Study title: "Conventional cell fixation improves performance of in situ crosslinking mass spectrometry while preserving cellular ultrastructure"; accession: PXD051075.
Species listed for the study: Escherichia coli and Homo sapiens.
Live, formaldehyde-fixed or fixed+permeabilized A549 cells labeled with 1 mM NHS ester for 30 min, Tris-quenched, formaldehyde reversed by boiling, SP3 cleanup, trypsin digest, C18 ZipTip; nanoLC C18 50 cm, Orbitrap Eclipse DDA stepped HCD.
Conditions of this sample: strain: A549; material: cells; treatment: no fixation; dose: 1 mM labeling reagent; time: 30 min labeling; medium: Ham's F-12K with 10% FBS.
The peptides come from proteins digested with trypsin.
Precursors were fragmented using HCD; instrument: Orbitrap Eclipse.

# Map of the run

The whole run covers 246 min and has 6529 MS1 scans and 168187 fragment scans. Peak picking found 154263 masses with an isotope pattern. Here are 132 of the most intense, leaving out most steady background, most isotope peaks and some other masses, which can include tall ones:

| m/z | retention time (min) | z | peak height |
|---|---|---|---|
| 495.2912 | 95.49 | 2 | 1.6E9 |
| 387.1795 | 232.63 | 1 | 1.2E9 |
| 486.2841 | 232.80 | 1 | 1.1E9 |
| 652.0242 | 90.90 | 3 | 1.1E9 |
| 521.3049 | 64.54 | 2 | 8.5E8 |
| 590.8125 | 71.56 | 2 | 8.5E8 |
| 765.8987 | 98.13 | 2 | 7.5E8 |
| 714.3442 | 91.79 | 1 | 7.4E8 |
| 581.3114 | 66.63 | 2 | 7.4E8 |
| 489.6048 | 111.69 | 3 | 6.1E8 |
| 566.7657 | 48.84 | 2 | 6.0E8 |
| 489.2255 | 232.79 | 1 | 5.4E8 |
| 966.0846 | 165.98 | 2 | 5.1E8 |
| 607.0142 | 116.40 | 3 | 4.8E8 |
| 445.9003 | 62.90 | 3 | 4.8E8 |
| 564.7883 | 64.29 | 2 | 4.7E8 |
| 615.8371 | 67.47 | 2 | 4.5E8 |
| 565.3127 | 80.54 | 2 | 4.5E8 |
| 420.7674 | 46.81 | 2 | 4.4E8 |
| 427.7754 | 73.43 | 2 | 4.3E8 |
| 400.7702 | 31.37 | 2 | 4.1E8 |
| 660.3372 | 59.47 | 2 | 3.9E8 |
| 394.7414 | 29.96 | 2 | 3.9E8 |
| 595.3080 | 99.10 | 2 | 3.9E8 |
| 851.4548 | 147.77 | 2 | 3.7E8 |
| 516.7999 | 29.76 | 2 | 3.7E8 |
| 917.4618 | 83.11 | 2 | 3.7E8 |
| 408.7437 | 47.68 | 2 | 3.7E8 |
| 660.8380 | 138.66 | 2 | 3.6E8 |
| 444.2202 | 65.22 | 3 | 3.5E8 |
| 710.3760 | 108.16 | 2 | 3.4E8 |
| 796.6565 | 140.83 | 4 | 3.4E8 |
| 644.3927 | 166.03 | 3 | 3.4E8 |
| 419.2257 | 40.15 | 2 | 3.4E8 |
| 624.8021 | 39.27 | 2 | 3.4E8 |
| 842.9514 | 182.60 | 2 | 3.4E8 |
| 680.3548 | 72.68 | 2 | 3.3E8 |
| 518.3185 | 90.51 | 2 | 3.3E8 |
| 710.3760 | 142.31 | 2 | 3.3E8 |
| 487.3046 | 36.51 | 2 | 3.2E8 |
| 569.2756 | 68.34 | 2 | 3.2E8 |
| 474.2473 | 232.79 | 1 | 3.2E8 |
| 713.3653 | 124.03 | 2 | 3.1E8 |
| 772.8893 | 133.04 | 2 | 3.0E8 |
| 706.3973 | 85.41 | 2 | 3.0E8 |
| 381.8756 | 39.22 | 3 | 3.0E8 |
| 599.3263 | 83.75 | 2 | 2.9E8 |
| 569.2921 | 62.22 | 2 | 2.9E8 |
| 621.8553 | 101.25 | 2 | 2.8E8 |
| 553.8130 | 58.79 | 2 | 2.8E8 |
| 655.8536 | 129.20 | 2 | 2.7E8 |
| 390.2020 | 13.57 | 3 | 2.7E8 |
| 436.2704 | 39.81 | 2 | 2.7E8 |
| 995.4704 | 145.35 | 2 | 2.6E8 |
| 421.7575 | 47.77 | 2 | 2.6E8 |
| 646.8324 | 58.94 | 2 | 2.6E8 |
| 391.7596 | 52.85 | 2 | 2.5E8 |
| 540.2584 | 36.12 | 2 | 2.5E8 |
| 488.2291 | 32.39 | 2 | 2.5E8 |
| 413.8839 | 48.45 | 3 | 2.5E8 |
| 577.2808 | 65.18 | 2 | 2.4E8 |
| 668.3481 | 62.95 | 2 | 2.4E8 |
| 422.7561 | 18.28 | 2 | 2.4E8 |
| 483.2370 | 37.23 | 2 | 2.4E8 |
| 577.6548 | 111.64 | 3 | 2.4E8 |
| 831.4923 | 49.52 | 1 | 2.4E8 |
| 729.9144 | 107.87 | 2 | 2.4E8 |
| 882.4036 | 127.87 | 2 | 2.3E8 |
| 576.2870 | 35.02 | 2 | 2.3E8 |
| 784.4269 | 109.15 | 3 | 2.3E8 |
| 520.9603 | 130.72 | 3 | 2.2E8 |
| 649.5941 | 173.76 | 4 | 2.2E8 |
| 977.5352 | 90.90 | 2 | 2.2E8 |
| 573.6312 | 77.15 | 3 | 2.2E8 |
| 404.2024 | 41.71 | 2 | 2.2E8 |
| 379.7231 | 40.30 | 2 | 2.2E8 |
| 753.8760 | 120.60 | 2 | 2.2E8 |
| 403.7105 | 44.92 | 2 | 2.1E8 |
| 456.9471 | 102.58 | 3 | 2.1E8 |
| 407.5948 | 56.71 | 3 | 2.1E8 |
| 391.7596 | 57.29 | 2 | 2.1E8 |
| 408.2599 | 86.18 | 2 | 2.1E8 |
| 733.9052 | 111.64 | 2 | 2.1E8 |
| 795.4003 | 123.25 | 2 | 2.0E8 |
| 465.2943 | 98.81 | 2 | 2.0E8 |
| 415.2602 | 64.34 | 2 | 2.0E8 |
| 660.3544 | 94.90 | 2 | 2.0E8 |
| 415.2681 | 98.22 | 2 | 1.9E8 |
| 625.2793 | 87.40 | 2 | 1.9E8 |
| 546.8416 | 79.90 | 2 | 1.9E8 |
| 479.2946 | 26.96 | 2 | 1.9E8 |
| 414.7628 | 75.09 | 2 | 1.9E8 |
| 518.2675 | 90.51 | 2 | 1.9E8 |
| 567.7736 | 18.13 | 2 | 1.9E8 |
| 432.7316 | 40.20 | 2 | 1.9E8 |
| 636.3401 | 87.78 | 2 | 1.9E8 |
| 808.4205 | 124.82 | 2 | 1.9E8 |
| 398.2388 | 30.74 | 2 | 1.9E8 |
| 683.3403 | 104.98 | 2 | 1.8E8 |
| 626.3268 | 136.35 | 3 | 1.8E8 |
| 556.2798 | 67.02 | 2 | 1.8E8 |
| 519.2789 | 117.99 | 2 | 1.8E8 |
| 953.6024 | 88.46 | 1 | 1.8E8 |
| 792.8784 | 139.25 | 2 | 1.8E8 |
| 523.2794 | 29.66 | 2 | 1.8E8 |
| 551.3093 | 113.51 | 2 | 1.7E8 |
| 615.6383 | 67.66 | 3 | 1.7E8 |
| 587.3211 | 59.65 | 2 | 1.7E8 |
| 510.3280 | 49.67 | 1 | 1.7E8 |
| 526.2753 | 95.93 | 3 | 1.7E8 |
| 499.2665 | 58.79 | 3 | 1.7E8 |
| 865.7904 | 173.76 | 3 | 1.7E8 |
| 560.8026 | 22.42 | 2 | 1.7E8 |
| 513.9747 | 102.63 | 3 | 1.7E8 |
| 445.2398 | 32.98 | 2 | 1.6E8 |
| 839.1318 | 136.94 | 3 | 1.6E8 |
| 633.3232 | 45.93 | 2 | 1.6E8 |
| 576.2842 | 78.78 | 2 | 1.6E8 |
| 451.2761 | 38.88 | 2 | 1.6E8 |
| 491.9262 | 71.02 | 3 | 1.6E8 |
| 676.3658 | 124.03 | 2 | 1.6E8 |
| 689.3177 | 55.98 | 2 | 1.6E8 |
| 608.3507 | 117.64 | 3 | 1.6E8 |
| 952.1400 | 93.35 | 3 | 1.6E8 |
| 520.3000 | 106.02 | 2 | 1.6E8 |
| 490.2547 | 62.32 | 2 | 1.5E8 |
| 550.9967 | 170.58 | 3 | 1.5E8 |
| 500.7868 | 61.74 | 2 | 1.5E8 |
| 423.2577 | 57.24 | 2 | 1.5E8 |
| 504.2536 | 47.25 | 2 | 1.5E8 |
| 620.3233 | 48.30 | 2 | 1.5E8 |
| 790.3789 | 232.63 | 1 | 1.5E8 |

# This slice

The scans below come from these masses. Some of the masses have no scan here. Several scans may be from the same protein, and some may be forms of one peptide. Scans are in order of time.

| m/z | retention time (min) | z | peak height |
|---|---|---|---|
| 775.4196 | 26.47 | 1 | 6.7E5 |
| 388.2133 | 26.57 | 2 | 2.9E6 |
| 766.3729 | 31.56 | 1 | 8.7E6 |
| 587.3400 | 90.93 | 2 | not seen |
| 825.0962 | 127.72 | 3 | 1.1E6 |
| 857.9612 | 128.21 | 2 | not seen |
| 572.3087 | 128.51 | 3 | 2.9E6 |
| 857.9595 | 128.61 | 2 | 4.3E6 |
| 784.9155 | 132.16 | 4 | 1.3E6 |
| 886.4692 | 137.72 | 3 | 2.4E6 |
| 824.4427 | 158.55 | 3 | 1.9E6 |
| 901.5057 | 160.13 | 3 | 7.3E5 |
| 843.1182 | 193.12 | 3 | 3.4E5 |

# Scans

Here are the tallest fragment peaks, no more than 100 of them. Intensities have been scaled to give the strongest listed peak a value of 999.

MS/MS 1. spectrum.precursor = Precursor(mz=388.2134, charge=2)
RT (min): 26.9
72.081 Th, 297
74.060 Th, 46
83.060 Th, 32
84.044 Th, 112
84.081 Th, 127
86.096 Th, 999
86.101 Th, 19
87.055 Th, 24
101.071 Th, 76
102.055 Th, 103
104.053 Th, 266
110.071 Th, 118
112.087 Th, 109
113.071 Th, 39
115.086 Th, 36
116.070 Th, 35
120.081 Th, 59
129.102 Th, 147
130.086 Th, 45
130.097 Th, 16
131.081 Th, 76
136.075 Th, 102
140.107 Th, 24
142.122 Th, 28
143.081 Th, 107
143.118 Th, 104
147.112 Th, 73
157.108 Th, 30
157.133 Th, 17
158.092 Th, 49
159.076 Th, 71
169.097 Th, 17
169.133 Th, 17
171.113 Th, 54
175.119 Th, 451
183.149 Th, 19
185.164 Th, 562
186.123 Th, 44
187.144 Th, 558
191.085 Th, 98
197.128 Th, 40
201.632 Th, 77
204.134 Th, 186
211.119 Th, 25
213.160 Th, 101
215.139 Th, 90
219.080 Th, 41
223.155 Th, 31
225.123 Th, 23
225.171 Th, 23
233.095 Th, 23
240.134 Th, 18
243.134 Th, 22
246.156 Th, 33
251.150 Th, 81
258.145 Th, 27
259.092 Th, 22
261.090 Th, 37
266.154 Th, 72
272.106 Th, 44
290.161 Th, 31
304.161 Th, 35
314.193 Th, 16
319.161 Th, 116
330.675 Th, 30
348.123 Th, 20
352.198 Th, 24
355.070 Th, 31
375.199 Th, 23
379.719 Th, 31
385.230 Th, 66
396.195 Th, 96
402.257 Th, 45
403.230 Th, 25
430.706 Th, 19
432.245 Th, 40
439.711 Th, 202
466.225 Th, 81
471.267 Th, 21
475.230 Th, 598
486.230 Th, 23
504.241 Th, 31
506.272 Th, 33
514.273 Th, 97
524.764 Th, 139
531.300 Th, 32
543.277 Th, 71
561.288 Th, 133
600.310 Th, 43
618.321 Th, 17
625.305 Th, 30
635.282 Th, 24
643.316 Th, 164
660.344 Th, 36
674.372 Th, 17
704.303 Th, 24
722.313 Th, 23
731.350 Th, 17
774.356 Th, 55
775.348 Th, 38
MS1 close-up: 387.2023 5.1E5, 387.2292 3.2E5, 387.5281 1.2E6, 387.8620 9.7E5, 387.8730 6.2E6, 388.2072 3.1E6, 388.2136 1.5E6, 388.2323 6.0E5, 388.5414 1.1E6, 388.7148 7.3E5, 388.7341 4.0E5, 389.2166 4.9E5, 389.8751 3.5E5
Peak labels:
| m/z | ion |
|---|---|
| 74.060 | a1 |
| 84.044 | immonium E-H2O |
| 84.081 | immonium K-NH3 |
| 86.096 | immonium L/I |
| 102.055 | immonium E |
| 129.102 | y1-H2O |
| 130.086 | y1-NH3 |
| 147.112 | y1 |
| 186.123 | y2-H2O |
| 187.144 | a2 |
| 197.128 | b2-H2O |
| 204.134 | y2 |
| 215.139 | b2 |
| 319.161 | y3 |
| 432.245 | y4 |
| 543.277 | y5-H2O |
| 561.288 | y5 |
| 674.372 | y6 |
Suggested sequence: TIELDGK (0.99)
Protein: Ras-related protein Rab-1A (RAB1A, P62820) (or a close relative)

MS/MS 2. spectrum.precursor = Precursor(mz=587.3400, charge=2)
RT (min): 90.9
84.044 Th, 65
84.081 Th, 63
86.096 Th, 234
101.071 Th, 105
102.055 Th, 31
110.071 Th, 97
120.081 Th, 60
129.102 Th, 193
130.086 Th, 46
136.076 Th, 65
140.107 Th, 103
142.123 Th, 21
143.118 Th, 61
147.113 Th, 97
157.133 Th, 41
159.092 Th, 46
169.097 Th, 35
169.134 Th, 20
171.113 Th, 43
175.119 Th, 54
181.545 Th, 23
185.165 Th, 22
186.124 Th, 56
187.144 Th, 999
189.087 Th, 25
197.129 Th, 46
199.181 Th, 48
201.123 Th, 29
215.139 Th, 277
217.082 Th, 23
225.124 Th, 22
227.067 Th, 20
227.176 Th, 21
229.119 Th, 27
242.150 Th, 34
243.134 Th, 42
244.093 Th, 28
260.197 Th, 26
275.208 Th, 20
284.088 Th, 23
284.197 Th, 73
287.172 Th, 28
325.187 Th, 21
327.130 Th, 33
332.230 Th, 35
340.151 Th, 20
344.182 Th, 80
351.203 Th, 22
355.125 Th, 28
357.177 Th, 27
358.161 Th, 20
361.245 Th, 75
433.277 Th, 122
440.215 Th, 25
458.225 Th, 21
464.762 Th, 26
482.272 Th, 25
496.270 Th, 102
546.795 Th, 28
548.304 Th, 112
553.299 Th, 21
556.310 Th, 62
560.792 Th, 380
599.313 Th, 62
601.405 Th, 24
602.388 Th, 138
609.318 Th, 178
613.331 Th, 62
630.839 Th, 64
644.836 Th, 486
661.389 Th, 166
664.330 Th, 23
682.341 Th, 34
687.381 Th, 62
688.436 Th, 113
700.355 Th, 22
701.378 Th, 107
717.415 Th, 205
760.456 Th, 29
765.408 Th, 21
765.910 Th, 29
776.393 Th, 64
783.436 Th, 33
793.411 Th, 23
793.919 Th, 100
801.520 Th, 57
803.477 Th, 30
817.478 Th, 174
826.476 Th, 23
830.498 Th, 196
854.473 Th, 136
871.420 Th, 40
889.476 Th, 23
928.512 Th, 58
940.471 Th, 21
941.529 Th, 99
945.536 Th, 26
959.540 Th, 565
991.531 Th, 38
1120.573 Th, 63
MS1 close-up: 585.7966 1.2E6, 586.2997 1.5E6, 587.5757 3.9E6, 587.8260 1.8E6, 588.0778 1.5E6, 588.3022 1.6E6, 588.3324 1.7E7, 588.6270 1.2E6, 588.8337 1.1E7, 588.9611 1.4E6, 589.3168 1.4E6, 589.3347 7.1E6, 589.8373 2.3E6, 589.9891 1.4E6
Against scan 1, the neutral mass is about 398.25 Da heavier. Recurring here: scan 1's b2 and y1. Shifted by that mass: scan 1's y2 to 602.388 (y5 here), y3 to 717.415 (y6 here), y4 to 830.498 (y7 here), y5 to 959.540 (y8 here).
Peak labels:
| m/z | ion |
|---|---|
| 84.044 | immonium E-H2O |
| 84.081 | immonium K-NH3 |
| 86.096 | immonium L/I |
| 102.055 | immonium E |
| 129.102 | y1-H2O |
| 130.086 | y1-NH3 |
| 147.113 | y1 |
| 187.144 | a2 |
| 197.129 | b2-H2O |
| 215.139 | b2 |
| 260.197 | y2 |
| 340.151 | internal ELD-H2O |
| 344.182 | b3 |
| 357.177 | internal DGK[Propionyl] |
| 358.161 | internal ELD |
| 361.245 | y3 |
| 458.225 | internal DGK[Propionyl]T |
| 602.388 | y5 |
| 717.415 | y6 |
| 830.498 | y7 |
| 941.529 | y8-H2O |
| 959.540 | y8 |
Suggested sequence: TIELDGK[Propionyl]TIK (0.90)
Protein: Ras-related protein Rab-1A (RAB1A, P62820) (or a close relative)

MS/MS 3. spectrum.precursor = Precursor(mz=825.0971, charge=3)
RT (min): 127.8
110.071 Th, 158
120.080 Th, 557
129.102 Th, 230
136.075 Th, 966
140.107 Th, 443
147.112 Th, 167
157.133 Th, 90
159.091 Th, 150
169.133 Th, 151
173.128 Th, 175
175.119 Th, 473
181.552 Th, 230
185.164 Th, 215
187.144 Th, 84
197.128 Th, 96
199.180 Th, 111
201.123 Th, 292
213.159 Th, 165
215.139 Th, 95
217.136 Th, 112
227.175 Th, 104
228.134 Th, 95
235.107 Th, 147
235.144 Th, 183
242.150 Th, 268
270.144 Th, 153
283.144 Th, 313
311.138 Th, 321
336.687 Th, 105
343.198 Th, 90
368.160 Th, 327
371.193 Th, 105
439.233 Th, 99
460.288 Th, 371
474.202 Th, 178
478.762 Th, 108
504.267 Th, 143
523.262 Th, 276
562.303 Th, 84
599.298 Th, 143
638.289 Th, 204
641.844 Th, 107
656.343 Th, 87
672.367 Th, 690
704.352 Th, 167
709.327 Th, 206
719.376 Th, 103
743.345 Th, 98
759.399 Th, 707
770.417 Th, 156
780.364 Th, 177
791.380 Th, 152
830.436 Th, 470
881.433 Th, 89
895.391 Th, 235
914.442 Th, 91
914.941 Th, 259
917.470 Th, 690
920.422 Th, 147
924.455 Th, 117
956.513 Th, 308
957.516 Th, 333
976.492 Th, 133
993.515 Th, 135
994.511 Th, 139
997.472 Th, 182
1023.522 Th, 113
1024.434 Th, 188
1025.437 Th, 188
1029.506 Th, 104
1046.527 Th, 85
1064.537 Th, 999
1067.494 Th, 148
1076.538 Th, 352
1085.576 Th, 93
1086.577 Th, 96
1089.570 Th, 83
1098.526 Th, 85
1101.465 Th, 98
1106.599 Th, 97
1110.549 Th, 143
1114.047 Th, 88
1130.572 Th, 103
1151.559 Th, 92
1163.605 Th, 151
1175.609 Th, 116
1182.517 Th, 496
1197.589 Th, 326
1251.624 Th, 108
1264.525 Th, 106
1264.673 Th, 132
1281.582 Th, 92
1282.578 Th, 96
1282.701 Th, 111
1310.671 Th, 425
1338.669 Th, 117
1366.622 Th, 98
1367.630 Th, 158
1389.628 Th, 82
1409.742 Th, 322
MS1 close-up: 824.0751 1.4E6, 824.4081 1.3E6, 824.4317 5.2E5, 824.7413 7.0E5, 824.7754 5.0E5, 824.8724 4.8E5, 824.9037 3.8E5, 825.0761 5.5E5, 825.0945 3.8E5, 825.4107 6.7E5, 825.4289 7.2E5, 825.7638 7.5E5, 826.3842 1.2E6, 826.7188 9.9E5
Peak labels:
| m/z | ion |
|---|---|
| 110.071 | immonium H |
| 120.080 | immonium F |
| 173.128 | a2 |
| 175.119 | y1 |
| 201.123 | b2 |
| 270.144 | b3-H2O |
| 336.687 | y6++ |
| 460.288 | y4 |
| 599.298 | b11++ |
| 672.367 | y6 |
| 759.399 | y7 |
| 770.417 | b7 |
| 830.436 | y8 |
| 917.470 | y9 |
| 1046.527 | y10-H2O |
| 1064.537 | y10 |
| 1163.605 | y11 |
| 1197.589 | b11 |
| 1310.671 | b12 |
| 1409.742 | b13 |
Suggested sequence: VTSVVFHPSQDLVFSASPDATIR (0.99)
Protein: Pre-mRNA-processing factor 19 (PRPF19, Q9UMS4)

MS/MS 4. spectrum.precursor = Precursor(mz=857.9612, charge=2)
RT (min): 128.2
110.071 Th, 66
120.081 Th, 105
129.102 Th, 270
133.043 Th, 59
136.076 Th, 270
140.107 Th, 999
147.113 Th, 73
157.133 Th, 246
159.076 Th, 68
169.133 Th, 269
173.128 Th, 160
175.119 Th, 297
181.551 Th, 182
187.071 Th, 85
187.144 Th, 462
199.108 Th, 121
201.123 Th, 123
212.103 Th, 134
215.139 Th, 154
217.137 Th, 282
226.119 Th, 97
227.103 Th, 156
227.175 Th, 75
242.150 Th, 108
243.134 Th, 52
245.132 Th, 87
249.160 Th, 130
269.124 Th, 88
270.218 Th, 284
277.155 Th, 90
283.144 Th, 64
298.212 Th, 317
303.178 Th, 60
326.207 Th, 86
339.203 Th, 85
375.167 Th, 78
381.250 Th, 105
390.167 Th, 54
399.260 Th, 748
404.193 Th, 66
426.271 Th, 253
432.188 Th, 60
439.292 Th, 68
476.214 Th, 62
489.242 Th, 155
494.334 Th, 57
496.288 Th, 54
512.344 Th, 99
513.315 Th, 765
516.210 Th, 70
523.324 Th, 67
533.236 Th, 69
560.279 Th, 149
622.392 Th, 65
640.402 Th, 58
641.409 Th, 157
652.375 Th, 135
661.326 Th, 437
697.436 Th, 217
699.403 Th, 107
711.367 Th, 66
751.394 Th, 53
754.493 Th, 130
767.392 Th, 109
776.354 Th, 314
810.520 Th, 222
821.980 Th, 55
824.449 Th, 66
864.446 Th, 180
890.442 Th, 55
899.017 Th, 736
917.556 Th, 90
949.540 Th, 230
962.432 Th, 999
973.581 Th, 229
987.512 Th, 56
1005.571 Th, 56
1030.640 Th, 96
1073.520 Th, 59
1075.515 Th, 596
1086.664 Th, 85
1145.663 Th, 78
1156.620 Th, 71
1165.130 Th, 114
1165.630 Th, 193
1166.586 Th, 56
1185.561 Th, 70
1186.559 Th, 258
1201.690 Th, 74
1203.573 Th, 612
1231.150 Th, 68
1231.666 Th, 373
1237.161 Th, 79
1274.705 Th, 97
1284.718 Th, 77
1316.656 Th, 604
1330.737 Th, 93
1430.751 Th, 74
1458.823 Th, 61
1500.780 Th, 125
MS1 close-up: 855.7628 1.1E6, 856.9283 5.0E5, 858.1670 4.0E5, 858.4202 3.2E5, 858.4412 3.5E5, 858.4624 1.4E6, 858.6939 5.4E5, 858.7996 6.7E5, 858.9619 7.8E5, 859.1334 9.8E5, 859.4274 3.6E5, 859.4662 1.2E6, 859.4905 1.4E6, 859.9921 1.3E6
Peak labels:
| m/z | ion |
|---|---|
| 175.119 | y1 |
| 187.144 | a2 |
| 215.139 | b2 |
| 381.250 | b3-H2O |
| 399.260 | b3 |
| 426.271 | internal K[Propionyl]LQ |
| 489.242 | y4 |
| 494.334 | b4-H2O |
| 512.344 | b4 |
| 560.279 | y5 |
| 622.392 | b5-H2O |
| 640.402 | b5 |
| 661.326 | y6 |
| 776.354 | y7 |
| 962.432 | y8 |
| 1075.515 | y9 |
| 1185.561 | y10-H2O |
| 1186.559 | y10-NH3 |
| 1203.573 | y10 |
| 1316.656 | y11 |
| 1500.780 | y12 |
Suggested sequence: TIK[Propionyl]LQIWDTAGQER (0.90)
Protein: Ras-related protein Rab-1A (RAB1A, P62820) (or a close relative)

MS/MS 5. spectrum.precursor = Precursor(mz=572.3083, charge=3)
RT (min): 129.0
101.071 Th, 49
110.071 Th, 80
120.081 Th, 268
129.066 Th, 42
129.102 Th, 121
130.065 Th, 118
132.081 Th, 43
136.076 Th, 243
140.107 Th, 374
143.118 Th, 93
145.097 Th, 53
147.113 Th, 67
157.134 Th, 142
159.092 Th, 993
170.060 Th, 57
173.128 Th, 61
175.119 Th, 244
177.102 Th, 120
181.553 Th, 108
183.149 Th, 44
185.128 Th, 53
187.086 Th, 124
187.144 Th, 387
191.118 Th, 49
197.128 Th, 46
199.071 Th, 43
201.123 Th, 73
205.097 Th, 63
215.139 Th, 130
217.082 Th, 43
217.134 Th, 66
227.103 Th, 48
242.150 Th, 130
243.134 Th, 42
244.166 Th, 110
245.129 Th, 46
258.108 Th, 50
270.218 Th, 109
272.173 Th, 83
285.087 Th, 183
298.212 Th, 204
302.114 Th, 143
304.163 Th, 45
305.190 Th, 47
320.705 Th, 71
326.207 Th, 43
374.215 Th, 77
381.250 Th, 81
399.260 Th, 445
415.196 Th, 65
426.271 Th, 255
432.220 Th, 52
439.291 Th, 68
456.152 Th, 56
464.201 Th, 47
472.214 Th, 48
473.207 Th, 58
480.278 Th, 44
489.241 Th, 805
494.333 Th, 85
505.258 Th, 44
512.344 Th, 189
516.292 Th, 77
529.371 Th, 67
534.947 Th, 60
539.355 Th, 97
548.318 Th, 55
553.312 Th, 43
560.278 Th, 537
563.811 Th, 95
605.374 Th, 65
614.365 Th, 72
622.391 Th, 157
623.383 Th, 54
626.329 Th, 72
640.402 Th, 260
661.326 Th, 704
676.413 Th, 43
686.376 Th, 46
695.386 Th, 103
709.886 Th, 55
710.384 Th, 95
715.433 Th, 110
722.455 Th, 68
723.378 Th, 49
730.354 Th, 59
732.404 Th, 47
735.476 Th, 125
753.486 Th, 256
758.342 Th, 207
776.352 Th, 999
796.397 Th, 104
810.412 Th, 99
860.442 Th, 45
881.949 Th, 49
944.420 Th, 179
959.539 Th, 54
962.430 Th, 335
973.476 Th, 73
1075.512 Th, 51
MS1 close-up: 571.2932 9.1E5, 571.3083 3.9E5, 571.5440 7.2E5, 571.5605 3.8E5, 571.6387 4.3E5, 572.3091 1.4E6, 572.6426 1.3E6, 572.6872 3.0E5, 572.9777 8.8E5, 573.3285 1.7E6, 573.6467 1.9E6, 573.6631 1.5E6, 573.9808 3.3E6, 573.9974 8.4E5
Same neutral mass as scan 4, in a different charge state. Recurring here: scan 4's b5, y1, y4, y5, y6, y7, y8 and y9.
Peak labels:
| m/z | ion |
|---|---|
| 101.071 | immonium Q |
| 129.066 | internal AG |
| 159.092 | immonium W |
| 175.119 | y1 |
| 187.144 | a2 |
| 197.128 | b2-H2O |
| 199.071 | internal DT-H2O |
| 215.139 | b2 |
| 217.082 | internal DT |
| 242.150 | internal LQ |
| 258.108 | internal QE |
| 270.218 | internal IK[Propionyl]-CO |
| 298.212 | internal IK[Propionyl] |
| 302.114 | internal WD |
| 304.163 | y2 |
| 320.705 | b5++ |
| 381.250 | b3-H2O |
| 399.260 | b3 |
| 415.196 | y3-NH3 |
| 426.271 | internal K[Propionyl]LQ |
| 432.220 | y3 |
| 472.214 | y4-NH3 |
| 473.207 | y8-NH3++ |
| 489.241 | y4 |
| 494.333 | b4-H2O |
| 512.344 | b4 |
| 539.355 | internal IK[Propionyl]LQ |
| 560.278 | y5 |
| 622.391 | b5-H2O |
| 640.402 | b5 |
| 661.326 | y6 |
| 735.476 | b6-H2O |
| 753.486 | b6 |
| 758.342 | y7-H2O |
| 776.352 | y7 |
| 944.420 | y8-H2O |
| 962.430 | y8 |
| 1075.512 | y9 |
Suggested sequence: TIK[Propionyl]LQIWDTAGQER (0.90)
Protein: Ras-related protein Rab-1A (RAB1A, P62820) (or a close relative)

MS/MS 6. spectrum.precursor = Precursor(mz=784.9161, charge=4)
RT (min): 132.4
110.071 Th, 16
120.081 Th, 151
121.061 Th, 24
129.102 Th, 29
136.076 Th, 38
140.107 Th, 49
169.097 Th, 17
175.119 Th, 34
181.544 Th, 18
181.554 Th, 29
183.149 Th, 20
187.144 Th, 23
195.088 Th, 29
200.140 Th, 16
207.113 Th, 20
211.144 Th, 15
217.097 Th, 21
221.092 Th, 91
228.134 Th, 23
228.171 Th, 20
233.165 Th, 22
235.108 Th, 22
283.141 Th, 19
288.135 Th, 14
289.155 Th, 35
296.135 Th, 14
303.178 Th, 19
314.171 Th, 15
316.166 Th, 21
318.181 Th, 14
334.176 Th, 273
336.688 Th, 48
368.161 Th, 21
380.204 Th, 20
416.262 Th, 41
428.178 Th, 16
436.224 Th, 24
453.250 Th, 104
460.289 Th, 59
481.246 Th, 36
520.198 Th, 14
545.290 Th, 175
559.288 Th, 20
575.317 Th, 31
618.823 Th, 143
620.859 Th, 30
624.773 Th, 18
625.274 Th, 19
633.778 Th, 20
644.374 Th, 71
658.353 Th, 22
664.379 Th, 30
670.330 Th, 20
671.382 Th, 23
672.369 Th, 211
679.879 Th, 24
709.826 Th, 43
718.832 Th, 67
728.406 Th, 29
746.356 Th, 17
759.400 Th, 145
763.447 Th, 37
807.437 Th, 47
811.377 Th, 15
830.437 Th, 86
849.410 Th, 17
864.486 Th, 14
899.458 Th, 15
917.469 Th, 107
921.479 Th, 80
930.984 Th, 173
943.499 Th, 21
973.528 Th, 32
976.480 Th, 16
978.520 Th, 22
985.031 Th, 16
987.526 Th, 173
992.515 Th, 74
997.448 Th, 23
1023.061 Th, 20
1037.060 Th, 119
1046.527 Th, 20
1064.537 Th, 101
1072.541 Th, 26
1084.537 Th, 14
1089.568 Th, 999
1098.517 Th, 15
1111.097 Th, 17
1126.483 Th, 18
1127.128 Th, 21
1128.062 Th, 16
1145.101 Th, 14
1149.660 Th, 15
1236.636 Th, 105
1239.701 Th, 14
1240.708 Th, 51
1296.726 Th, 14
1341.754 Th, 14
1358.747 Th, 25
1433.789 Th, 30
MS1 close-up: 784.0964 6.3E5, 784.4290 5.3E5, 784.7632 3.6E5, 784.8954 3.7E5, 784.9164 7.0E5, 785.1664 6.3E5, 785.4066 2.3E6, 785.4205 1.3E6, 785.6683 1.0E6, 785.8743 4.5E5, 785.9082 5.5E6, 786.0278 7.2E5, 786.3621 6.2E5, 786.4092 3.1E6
Against scan 3, the neutral mass is about 663.37 Da heavier. The peaks in common include that scan's y1, y4, y6, y6++, y7, y8, y9 and y10. Moved by the same mass, divided by the ion's charge: that scan's b2 to 864.486 (b7 here), b7 to 1433.789 (b12 here), b11++ to 930.984 (b16++ here).
Peak labels:
| m/z | ion |
|---|---|
| 110.071 | immonium H |
| 120.081 | immonium F |
| 175.119 | y1 |
| 195.088 | b2 |
| 296.135 | b3 |
| 316.166 | internal VFS-H2O |
| 334.176 | internal VFS |
| 336.688 | y6++ |
| 380.204 | y7++ |
| 428.178 | internal PSQD |
| 460.289 | y4 |
| 575.317 | y5 |
| 664.379 | b5 |
| 672.369 | y6 |
| 759.400 | y7 |
| 763.447 | b6 |
| 830.437 | y8 |
| 864.486 | b7 |
| 899.458 | y9-H2O |
| 917.469 | y9 |
| 930.984 | b16++ |
| 978.520 | b17-H2O++ |
| 987.526 | b17++ |
| 1037.060 | b18++ |
| 1046.527 | y10-H2O |
| 1064.537 | y10 |
| 1145.101 | b20-H2O++ |
| 1149.660 | b10 |
| 1296.726 | b11 |
| 1433.789 | b12 |
Suggested sequence: GHTK[Propionyl]K[Propionyl]VTSVVFHPSQDLVFSASPDATIR (0.90)
Protein: Pre-mRNA-processing factor 19 (PRPF19, Q9UMS4)

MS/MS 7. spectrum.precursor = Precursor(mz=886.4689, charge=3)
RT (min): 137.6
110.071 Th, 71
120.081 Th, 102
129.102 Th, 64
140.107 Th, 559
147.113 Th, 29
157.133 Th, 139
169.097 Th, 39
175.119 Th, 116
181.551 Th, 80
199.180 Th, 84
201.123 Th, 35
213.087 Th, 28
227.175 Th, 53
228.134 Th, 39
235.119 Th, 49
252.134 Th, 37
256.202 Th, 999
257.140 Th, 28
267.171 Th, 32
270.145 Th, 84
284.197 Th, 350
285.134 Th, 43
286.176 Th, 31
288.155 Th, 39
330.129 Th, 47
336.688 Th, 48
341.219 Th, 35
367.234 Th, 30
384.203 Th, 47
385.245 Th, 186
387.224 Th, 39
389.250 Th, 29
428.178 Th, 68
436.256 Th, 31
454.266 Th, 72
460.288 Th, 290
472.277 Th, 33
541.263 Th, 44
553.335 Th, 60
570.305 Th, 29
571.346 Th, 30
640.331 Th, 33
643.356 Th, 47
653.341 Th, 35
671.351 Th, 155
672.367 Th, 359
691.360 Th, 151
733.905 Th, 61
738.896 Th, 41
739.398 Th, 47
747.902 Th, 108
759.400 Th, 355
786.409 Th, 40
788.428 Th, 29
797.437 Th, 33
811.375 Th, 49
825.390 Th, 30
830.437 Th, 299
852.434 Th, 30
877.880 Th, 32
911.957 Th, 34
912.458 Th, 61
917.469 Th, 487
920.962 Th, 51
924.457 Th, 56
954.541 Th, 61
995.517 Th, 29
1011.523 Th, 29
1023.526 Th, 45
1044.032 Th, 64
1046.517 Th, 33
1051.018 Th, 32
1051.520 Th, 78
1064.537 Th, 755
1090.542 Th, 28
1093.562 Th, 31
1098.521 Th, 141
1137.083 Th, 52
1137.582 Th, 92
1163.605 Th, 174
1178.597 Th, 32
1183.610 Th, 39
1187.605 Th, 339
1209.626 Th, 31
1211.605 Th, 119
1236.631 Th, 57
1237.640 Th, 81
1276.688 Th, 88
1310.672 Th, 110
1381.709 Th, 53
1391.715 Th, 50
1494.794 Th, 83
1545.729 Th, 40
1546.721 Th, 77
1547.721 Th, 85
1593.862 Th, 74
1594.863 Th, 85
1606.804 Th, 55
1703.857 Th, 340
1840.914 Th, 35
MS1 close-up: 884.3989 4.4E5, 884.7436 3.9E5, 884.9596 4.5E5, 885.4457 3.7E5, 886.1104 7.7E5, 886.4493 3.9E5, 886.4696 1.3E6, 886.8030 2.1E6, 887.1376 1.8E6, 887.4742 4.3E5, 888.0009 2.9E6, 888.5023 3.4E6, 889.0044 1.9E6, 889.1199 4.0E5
Against scan 6, this peptide measures about 479.25 Da lighter. The peaks in common include scan 6's y1, y4, y6, y6++, y7, y8, y9 and y10. Shifted by that mass, divided by the ion's charge: scan 6's b6 to 284.197 (b2 here), b7 to 385.245 (b3 here), b12 to 954.541 (b8 here), b16++ to 691.360 (b12++ here), b17++ to 747.902 (b13++ here).
Peak labels:
| m/z | ion |
|---|---|
| 110.071 | immonium H |
| 120.081 | immonium F |
| 157.133 | a1 |
| 175.119 | y1 |
| 201.123 | internal VT |
| 213.087 | internal PD |
| 235.119 | internal HP |
| 256.202 | a2 |
| 257.140 | internal FH-CO |
| 267.171 | b2-NH3 |
| 270.145 | internal VTS-H2O |
| 284.197 | b2 |
| 285.134 | internal FH |
| 286.176 | b5++ |
| 288.155 | internal VTS |
| 336.688 | y6++ |
| 367.234 | b3-H2O |
| 384.203 | internal VFH |
| 385.245 | b3 |
| 387.224 | internal VTSV |
| 389.250 | y3 |
| 428.178 | internal PSQD |
| 454.266 | b4-H2O |
| 460.288 | y4 |
| 472.277 | b4 |
| 541.263 | internal PSQDL |
| 553.335 | b5-H2O |
| 571.346 | b5 |
| 640.331 | internal PSQDLV |
| 672.367 | y6 |
| 691.360 | b12++ |
| 738.896 | b13-H2O++ |
| 739.398 | b13-H2O++ M+1 |
| 747.902 | b13++ |
| 759.400 | y7 |
| 788.428 | b14-H2O++ |
| 797.437 | b14++ |
| 830.437 | y8 |
| 852.434 | y16++ |
| 911.957 | y17-H2O++ |
| 912.458 | y17-NH3++ |
| 917.469 | y9 |
| 920.962 | y17++ |
| 954.541 | b8 |
| 1044.032 | y19++ |
| 1046.517 | y10-H2O |
| 1064.537 | y10 |
| 1093.562 | y20++ |
| 1137.083 | y21++ |
| 1137.582 | y21++ M+1 |
| 1163.605 | y11 |
| 1178.597 | y22-H2O++ |
| 1187.605 | y22++ |
| 1276.688 | y12 |
| 1381.709 | b12 |
| 1391.715 | y13 |
| 1494.794 | b13 |
| 1593.862 | b14 |
| 1594.863 | b14 M+1 |
| 1606.804 | y15 |
| 1703.857 | y16 |
| 1840.914 | y17 |
Suggested sequence: K[Propionyl]VTSVVFHPSQDLVFSASPDATIR (0.90)
Protein: Pre-mRNA-processing factor 19 (PRPF19, Q9UMS4)

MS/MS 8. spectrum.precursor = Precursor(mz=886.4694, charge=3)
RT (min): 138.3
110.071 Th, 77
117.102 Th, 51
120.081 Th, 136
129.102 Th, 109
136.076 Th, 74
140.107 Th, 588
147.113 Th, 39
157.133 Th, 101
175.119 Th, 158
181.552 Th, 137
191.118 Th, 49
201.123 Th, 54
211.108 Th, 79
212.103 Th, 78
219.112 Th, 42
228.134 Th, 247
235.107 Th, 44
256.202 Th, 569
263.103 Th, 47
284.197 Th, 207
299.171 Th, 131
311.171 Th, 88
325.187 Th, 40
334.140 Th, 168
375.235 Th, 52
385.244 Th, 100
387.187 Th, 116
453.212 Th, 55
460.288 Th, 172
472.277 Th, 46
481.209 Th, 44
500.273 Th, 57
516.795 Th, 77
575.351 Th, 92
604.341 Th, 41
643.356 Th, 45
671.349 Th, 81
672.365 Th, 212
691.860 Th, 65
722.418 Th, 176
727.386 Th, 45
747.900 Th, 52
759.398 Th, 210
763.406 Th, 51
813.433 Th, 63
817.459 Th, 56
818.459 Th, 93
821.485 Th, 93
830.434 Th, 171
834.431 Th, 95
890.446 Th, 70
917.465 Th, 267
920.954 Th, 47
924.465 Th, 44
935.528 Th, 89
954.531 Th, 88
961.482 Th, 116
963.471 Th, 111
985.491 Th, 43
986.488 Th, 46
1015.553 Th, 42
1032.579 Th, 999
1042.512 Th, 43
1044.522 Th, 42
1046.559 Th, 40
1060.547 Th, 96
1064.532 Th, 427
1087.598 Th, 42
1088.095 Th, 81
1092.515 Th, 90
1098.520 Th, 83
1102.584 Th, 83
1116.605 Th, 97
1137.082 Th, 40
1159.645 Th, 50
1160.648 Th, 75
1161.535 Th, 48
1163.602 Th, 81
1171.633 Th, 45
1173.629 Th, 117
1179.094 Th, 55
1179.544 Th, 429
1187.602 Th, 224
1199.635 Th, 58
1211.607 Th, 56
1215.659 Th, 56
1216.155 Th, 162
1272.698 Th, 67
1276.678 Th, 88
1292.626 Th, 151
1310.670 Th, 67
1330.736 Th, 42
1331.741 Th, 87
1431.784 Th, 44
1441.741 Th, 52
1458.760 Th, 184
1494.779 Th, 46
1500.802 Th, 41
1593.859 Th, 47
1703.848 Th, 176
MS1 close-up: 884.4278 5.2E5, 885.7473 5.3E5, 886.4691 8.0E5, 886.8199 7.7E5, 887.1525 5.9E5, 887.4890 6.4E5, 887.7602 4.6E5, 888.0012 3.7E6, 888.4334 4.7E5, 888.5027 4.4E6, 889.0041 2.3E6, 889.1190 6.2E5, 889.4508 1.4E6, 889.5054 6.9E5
The same precursor as scan 7. Recurring here: scan 7's y9, y10, y11, y12, y16, y17++, y21++ and y22++.
Peak labels:
| m/z | ion |
|---|---|
| 110.071 | immonium H |
| 120.081 | immonium F |
| 157.133 | a1 |
| 175.119 | y1 |
| 256.202 | a2 |
| 284.197 | b2 |
| 385.244 | b3 |
| 460.288 | y4 |
| 472.277 | b4 |
| 672.365 | y6 |
| 747.900 | b13++ |
| 759.398 | y7 |
| 830.434 | y8 |
| 917.465 | y9 |
| 920.954 | y17++ |
| 954.531 | b8 |
| 985.491 | y18-H2O++ |
| 1064.532 | y10 |
| 1137.082 | y21++ |
| 1163.602 | y11 |
| 1179.094 | y22-NH3++ |
| 1187.602 | y22++ |
| 1276.678 | y12 |
| 1494.779 | b13 |
| 1593.859 | b14 |
| 1703.848 | y16 |
Suggested sequence: K[Propionyl]VTSVVFHPSQDLVFSASPDATIR (0.90)
Protein: Pre-mRNA-processing factor 19 (PRPF19, Q9UMS4)

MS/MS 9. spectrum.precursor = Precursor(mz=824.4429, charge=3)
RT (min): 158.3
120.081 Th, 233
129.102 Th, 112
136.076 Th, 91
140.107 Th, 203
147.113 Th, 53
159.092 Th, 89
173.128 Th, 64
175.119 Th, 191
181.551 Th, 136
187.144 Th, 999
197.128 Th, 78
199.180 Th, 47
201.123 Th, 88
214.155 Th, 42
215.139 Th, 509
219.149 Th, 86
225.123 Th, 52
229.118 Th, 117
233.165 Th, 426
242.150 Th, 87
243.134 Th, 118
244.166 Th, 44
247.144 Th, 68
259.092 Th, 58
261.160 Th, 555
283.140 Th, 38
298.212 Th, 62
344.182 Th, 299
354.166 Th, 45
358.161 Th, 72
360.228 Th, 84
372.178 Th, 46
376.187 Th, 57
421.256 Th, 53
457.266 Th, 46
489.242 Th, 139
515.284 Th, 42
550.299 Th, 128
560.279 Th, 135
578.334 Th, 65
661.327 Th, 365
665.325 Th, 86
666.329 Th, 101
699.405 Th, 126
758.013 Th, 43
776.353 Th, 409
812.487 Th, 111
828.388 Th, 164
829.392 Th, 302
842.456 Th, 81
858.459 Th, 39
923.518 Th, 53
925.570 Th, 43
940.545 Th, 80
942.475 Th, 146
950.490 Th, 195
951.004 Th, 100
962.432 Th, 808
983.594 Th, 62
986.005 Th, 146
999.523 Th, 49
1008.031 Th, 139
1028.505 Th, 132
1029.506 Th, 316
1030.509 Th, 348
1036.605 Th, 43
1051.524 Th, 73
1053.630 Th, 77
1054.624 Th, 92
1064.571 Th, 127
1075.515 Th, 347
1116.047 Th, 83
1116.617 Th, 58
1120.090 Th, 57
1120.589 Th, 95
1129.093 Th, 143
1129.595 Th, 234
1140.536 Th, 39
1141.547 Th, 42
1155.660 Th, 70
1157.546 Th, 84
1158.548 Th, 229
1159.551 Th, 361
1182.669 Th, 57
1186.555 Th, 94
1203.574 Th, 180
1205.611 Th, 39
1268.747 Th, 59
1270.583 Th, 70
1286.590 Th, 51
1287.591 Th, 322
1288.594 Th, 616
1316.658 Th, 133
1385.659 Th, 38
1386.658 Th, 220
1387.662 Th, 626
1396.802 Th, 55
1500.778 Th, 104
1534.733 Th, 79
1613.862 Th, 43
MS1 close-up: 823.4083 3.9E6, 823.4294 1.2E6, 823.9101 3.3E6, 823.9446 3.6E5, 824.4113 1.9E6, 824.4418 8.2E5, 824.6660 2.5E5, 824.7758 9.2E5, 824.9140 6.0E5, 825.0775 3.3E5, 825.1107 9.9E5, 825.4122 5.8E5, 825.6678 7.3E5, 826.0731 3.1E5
Compared with scan 4, the neutral mass is about 756.40 Da heavier. Shared peaks include scan 4's y5, y6, y7, y8, y9, y10, y11 and y12. Shifted by that mass: scan 4's b3 to 1155.660 (b10 here), b4 to 1268.747 (b11 here), b5 to 1396.802 (b12 here).
Peak labels:
| m/z | ion |
|---|---|
| 159.092 | immonium W |
| 175.119 | y1 |
| 187.144 | a2 |
| 197.128 | b2-H2O |
| 215.139 | b2 |
| 344.182 | b3 |
| 358.161 | internal ELD |
| 457.266 | b4 |
| 489.242 | y4 |
| 560.279 | y5 |
| 578.334 | b10++ |
| 661.327 | y6 |
| 776.353 | y7 |
| 858.459 | b8 |
| 962.432 | y8 |
| 999.523 | y17-NH3++ |
| 1008.031 | y17++ |
| 1064.571 | y18++ |
| 1075.515 | y9 |
| 1120.090 | y19-H2O++ |
| 1120.589 | y19-NH3++ |
| 1129.093 | y19++ |
| 1129.595 | y19++ M+1 |
| 1155.660 | b10 |
| 1186.555 | y10-NH3 |
| 1203.574 | y10 |
| 1268.747 | b11 |
| 1316.658 | y11 |
| 1396.802 | b12 |
| 1500.778 | y12 |
| 1613.862 | y13 |
Suggested sequence: TIELDGKTIK[Propionyl]LQIWDTAGQER (0.90)
Protein: Ras-related protein Rab-1A (RAB1A, P62820) (or a close relative)

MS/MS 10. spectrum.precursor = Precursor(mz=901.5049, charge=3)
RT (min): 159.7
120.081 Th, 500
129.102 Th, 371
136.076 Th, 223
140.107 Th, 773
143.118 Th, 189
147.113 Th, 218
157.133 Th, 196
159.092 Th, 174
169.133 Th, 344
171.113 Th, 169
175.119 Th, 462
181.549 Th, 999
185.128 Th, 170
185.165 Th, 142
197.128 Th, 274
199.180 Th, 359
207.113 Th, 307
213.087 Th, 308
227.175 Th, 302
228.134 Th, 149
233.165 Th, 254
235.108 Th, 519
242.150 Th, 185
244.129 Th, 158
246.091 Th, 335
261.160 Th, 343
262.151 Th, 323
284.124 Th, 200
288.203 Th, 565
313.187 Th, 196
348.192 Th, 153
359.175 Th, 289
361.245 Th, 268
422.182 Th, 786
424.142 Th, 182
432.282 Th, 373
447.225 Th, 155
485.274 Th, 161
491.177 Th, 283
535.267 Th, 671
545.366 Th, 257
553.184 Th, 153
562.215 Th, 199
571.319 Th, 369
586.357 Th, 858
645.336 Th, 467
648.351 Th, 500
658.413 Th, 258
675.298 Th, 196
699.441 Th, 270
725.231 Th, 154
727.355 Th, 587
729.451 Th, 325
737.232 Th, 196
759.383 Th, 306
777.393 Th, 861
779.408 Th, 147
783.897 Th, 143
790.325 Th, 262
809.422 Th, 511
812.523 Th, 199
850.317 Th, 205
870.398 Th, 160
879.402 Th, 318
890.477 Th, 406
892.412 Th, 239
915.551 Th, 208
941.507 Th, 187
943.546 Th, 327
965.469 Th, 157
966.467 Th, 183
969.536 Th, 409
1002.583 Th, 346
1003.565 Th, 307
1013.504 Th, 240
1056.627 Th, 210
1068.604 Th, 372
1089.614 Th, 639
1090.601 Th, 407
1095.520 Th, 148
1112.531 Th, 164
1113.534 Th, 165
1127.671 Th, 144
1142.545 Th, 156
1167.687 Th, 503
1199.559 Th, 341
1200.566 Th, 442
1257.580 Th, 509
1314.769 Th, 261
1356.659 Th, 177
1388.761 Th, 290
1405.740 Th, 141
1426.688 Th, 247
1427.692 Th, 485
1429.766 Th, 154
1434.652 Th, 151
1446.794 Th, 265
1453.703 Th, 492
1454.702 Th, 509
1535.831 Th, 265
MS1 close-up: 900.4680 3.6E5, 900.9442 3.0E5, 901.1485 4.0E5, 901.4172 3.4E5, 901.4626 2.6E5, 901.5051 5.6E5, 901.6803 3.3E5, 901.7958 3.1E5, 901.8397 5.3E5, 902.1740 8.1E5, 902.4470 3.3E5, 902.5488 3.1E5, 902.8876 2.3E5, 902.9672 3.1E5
Peak labels:
| m/z | ion |
|---|---|
| 120.081 | immonium F |
| 129.102 | y1-H2O |
| 147.113 | y1 |
| 199.180 | a2 |
| 227.175 | b2 |
| 361.245 | y3 |
| 432.282 | y4 |
| 485.274 | b10++ |
| 545.366 | y5 |
| 915.551 | y8 |
| 969.536 | b10 |
| 1002.583 | y9 |
| 1068.604 | b11 |
| 1089.614 | y10 |
| 1388.761 | y12 |
| 1429.766 | b14 |
| 1535.831 | y13 |
Suggested sequence: ILTGGADKNVVVFDK[Propionyl]SSEQILATLK (0.90)
Protein: Pre-mRNA-processing factor 19 (PRPF19, Q9UMS4)

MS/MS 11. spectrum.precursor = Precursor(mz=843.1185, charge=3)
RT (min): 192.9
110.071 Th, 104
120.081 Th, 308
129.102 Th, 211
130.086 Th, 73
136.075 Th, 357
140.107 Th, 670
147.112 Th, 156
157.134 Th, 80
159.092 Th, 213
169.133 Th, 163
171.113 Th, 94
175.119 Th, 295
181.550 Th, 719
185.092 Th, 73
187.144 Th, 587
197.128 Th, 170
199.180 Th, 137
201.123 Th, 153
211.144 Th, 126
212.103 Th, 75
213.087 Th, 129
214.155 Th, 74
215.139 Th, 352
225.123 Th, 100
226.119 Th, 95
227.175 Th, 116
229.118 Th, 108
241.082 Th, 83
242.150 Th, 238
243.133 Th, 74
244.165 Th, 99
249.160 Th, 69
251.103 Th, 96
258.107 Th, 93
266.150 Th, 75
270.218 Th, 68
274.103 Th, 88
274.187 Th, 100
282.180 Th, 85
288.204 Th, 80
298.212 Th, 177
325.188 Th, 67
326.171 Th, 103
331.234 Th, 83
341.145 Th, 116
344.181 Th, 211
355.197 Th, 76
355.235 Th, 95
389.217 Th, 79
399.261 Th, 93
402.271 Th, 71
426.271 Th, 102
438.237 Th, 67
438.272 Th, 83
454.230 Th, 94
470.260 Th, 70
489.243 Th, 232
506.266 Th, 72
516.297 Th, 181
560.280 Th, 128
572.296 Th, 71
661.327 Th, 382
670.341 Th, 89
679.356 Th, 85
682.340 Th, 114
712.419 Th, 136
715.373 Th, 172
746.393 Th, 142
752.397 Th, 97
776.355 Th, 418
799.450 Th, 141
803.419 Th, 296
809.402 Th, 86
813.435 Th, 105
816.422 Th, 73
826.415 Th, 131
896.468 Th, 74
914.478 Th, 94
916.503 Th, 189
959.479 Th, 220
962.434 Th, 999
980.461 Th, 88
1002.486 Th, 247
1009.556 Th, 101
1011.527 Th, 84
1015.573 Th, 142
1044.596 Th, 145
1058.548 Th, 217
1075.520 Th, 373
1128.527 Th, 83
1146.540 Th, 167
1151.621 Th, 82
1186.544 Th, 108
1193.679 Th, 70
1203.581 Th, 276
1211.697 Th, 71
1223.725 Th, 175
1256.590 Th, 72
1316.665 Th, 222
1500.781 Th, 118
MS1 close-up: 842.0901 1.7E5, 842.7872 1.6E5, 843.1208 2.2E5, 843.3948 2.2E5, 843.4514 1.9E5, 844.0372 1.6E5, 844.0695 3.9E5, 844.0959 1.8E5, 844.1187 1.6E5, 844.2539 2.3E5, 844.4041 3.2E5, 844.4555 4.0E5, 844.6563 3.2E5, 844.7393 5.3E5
Relative to scan 9, this peptide measures about 56.03 Da heavier. The peaks in common include scan 9's y5, y6, y7, y8, y9, y10, y11 and y12. Moved by the same mass: that scan's b8 to 914.478, b10 to 1211.697.
Peak labels:
| m/z | ion |
|---|---|
| 159.092 | immonium W |
| 175.119 | y1 |
| 187.144 | a2 |
| 197.128 | b2-H2O |
| 215.139 | b2 |
| 326.171 | b3-H2O |
| 344.181 | b3 |
| 355.235 | internal LQI |
| 399.261 | internal K[Propionyl]TI |
| 426.271 | internal K[Propionyl]LQ |
| 470.260 | internal LDGK[Propionyl] |
| 489.243 | y4 |
| 560.280 | y5 |
| 572.296 | b5 |
| 661.327 | y6 |
| 776.355 | y7 |
| 813.435 | b7 |
| 896.468 | b8-H2O |
| 914.478 | b8 |
| 962.434 | y8 |
| 1009.556 | b9-H2O |
| 1075.520 | y9 |
| 1186.544 | y10-NH3 |
| 1193.679 | b10-H2O |
| 1203.581 | y10 |
| 1211.697 | b10 |
| 1316.665 | y11 |
| 1500.781 | y12 |
Suggested sequence: TIELDGK[Propionyl]TIK[Propionyl]LQIWDTAGQER (0.90)
Protein: Ras-related protein Rab-1A (RAB1A, P62820) (or a close relative)

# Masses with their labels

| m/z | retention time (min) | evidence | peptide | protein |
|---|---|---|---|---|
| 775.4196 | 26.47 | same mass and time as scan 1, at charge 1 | TIELDGK | RAB1A (or a close relative) |
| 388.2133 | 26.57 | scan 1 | TIELDGK | RAB1A (or a close relative) |
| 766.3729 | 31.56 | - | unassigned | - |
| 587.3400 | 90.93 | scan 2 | TIELDGK[Propionyl]TIK | RAB1A (or a close relative) |
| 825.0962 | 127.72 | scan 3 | VTSVVFHPSQDLVFSASPDATIR | PRPF19 |
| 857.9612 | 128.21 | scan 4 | TIK[Propionyl]LQIWDTAGQER | RAB1A (or a close relative) |
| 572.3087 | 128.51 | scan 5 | TIK[Propionyl]LQIWDTAGQER | RAB1A (or a close relative) |
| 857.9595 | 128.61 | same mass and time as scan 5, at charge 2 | TIK[Propionyl]LQIWDTAGQER | RAB1A (or a close relative) |
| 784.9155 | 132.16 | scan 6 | GHTK[Propionyl]K[Propionyl]VTSVVFHPSQDLVFSASPDATIR | PRPF19 |
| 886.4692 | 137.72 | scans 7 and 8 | K[Propionyl]VTSVVFHPSQDLVFSASPDATIR | PRPF19 |
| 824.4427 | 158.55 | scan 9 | TIELDGKTIK[Propionyl]LQIWDTAGQER | RAB1A (or a close relative) |
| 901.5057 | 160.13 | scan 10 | ILTGGADKNVVVFDK[Propionyl]SSEQILATLK | PRPF19 |
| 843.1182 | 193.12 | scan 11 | TIELDGK[Propionyl]TIK[Propionyl]LQIWDTAGQER | RAB1A (or a close relative) |

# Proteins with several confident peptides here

- Scans 1, 2, 4, 5, 9 and 11: 4 peptides of Ras-related protein Rab-1A (RAB1A, P62820). These scans cover residues 52-72 of its 205 residues. Each could also come from a close relative.
- Scans 3, 6, 7, 8 and 10: 4 peptides of Pre-mRNA-processing factor 19 (PRPF19, Q9UMS4). These scans cover residues 237-289 of its 504 residues.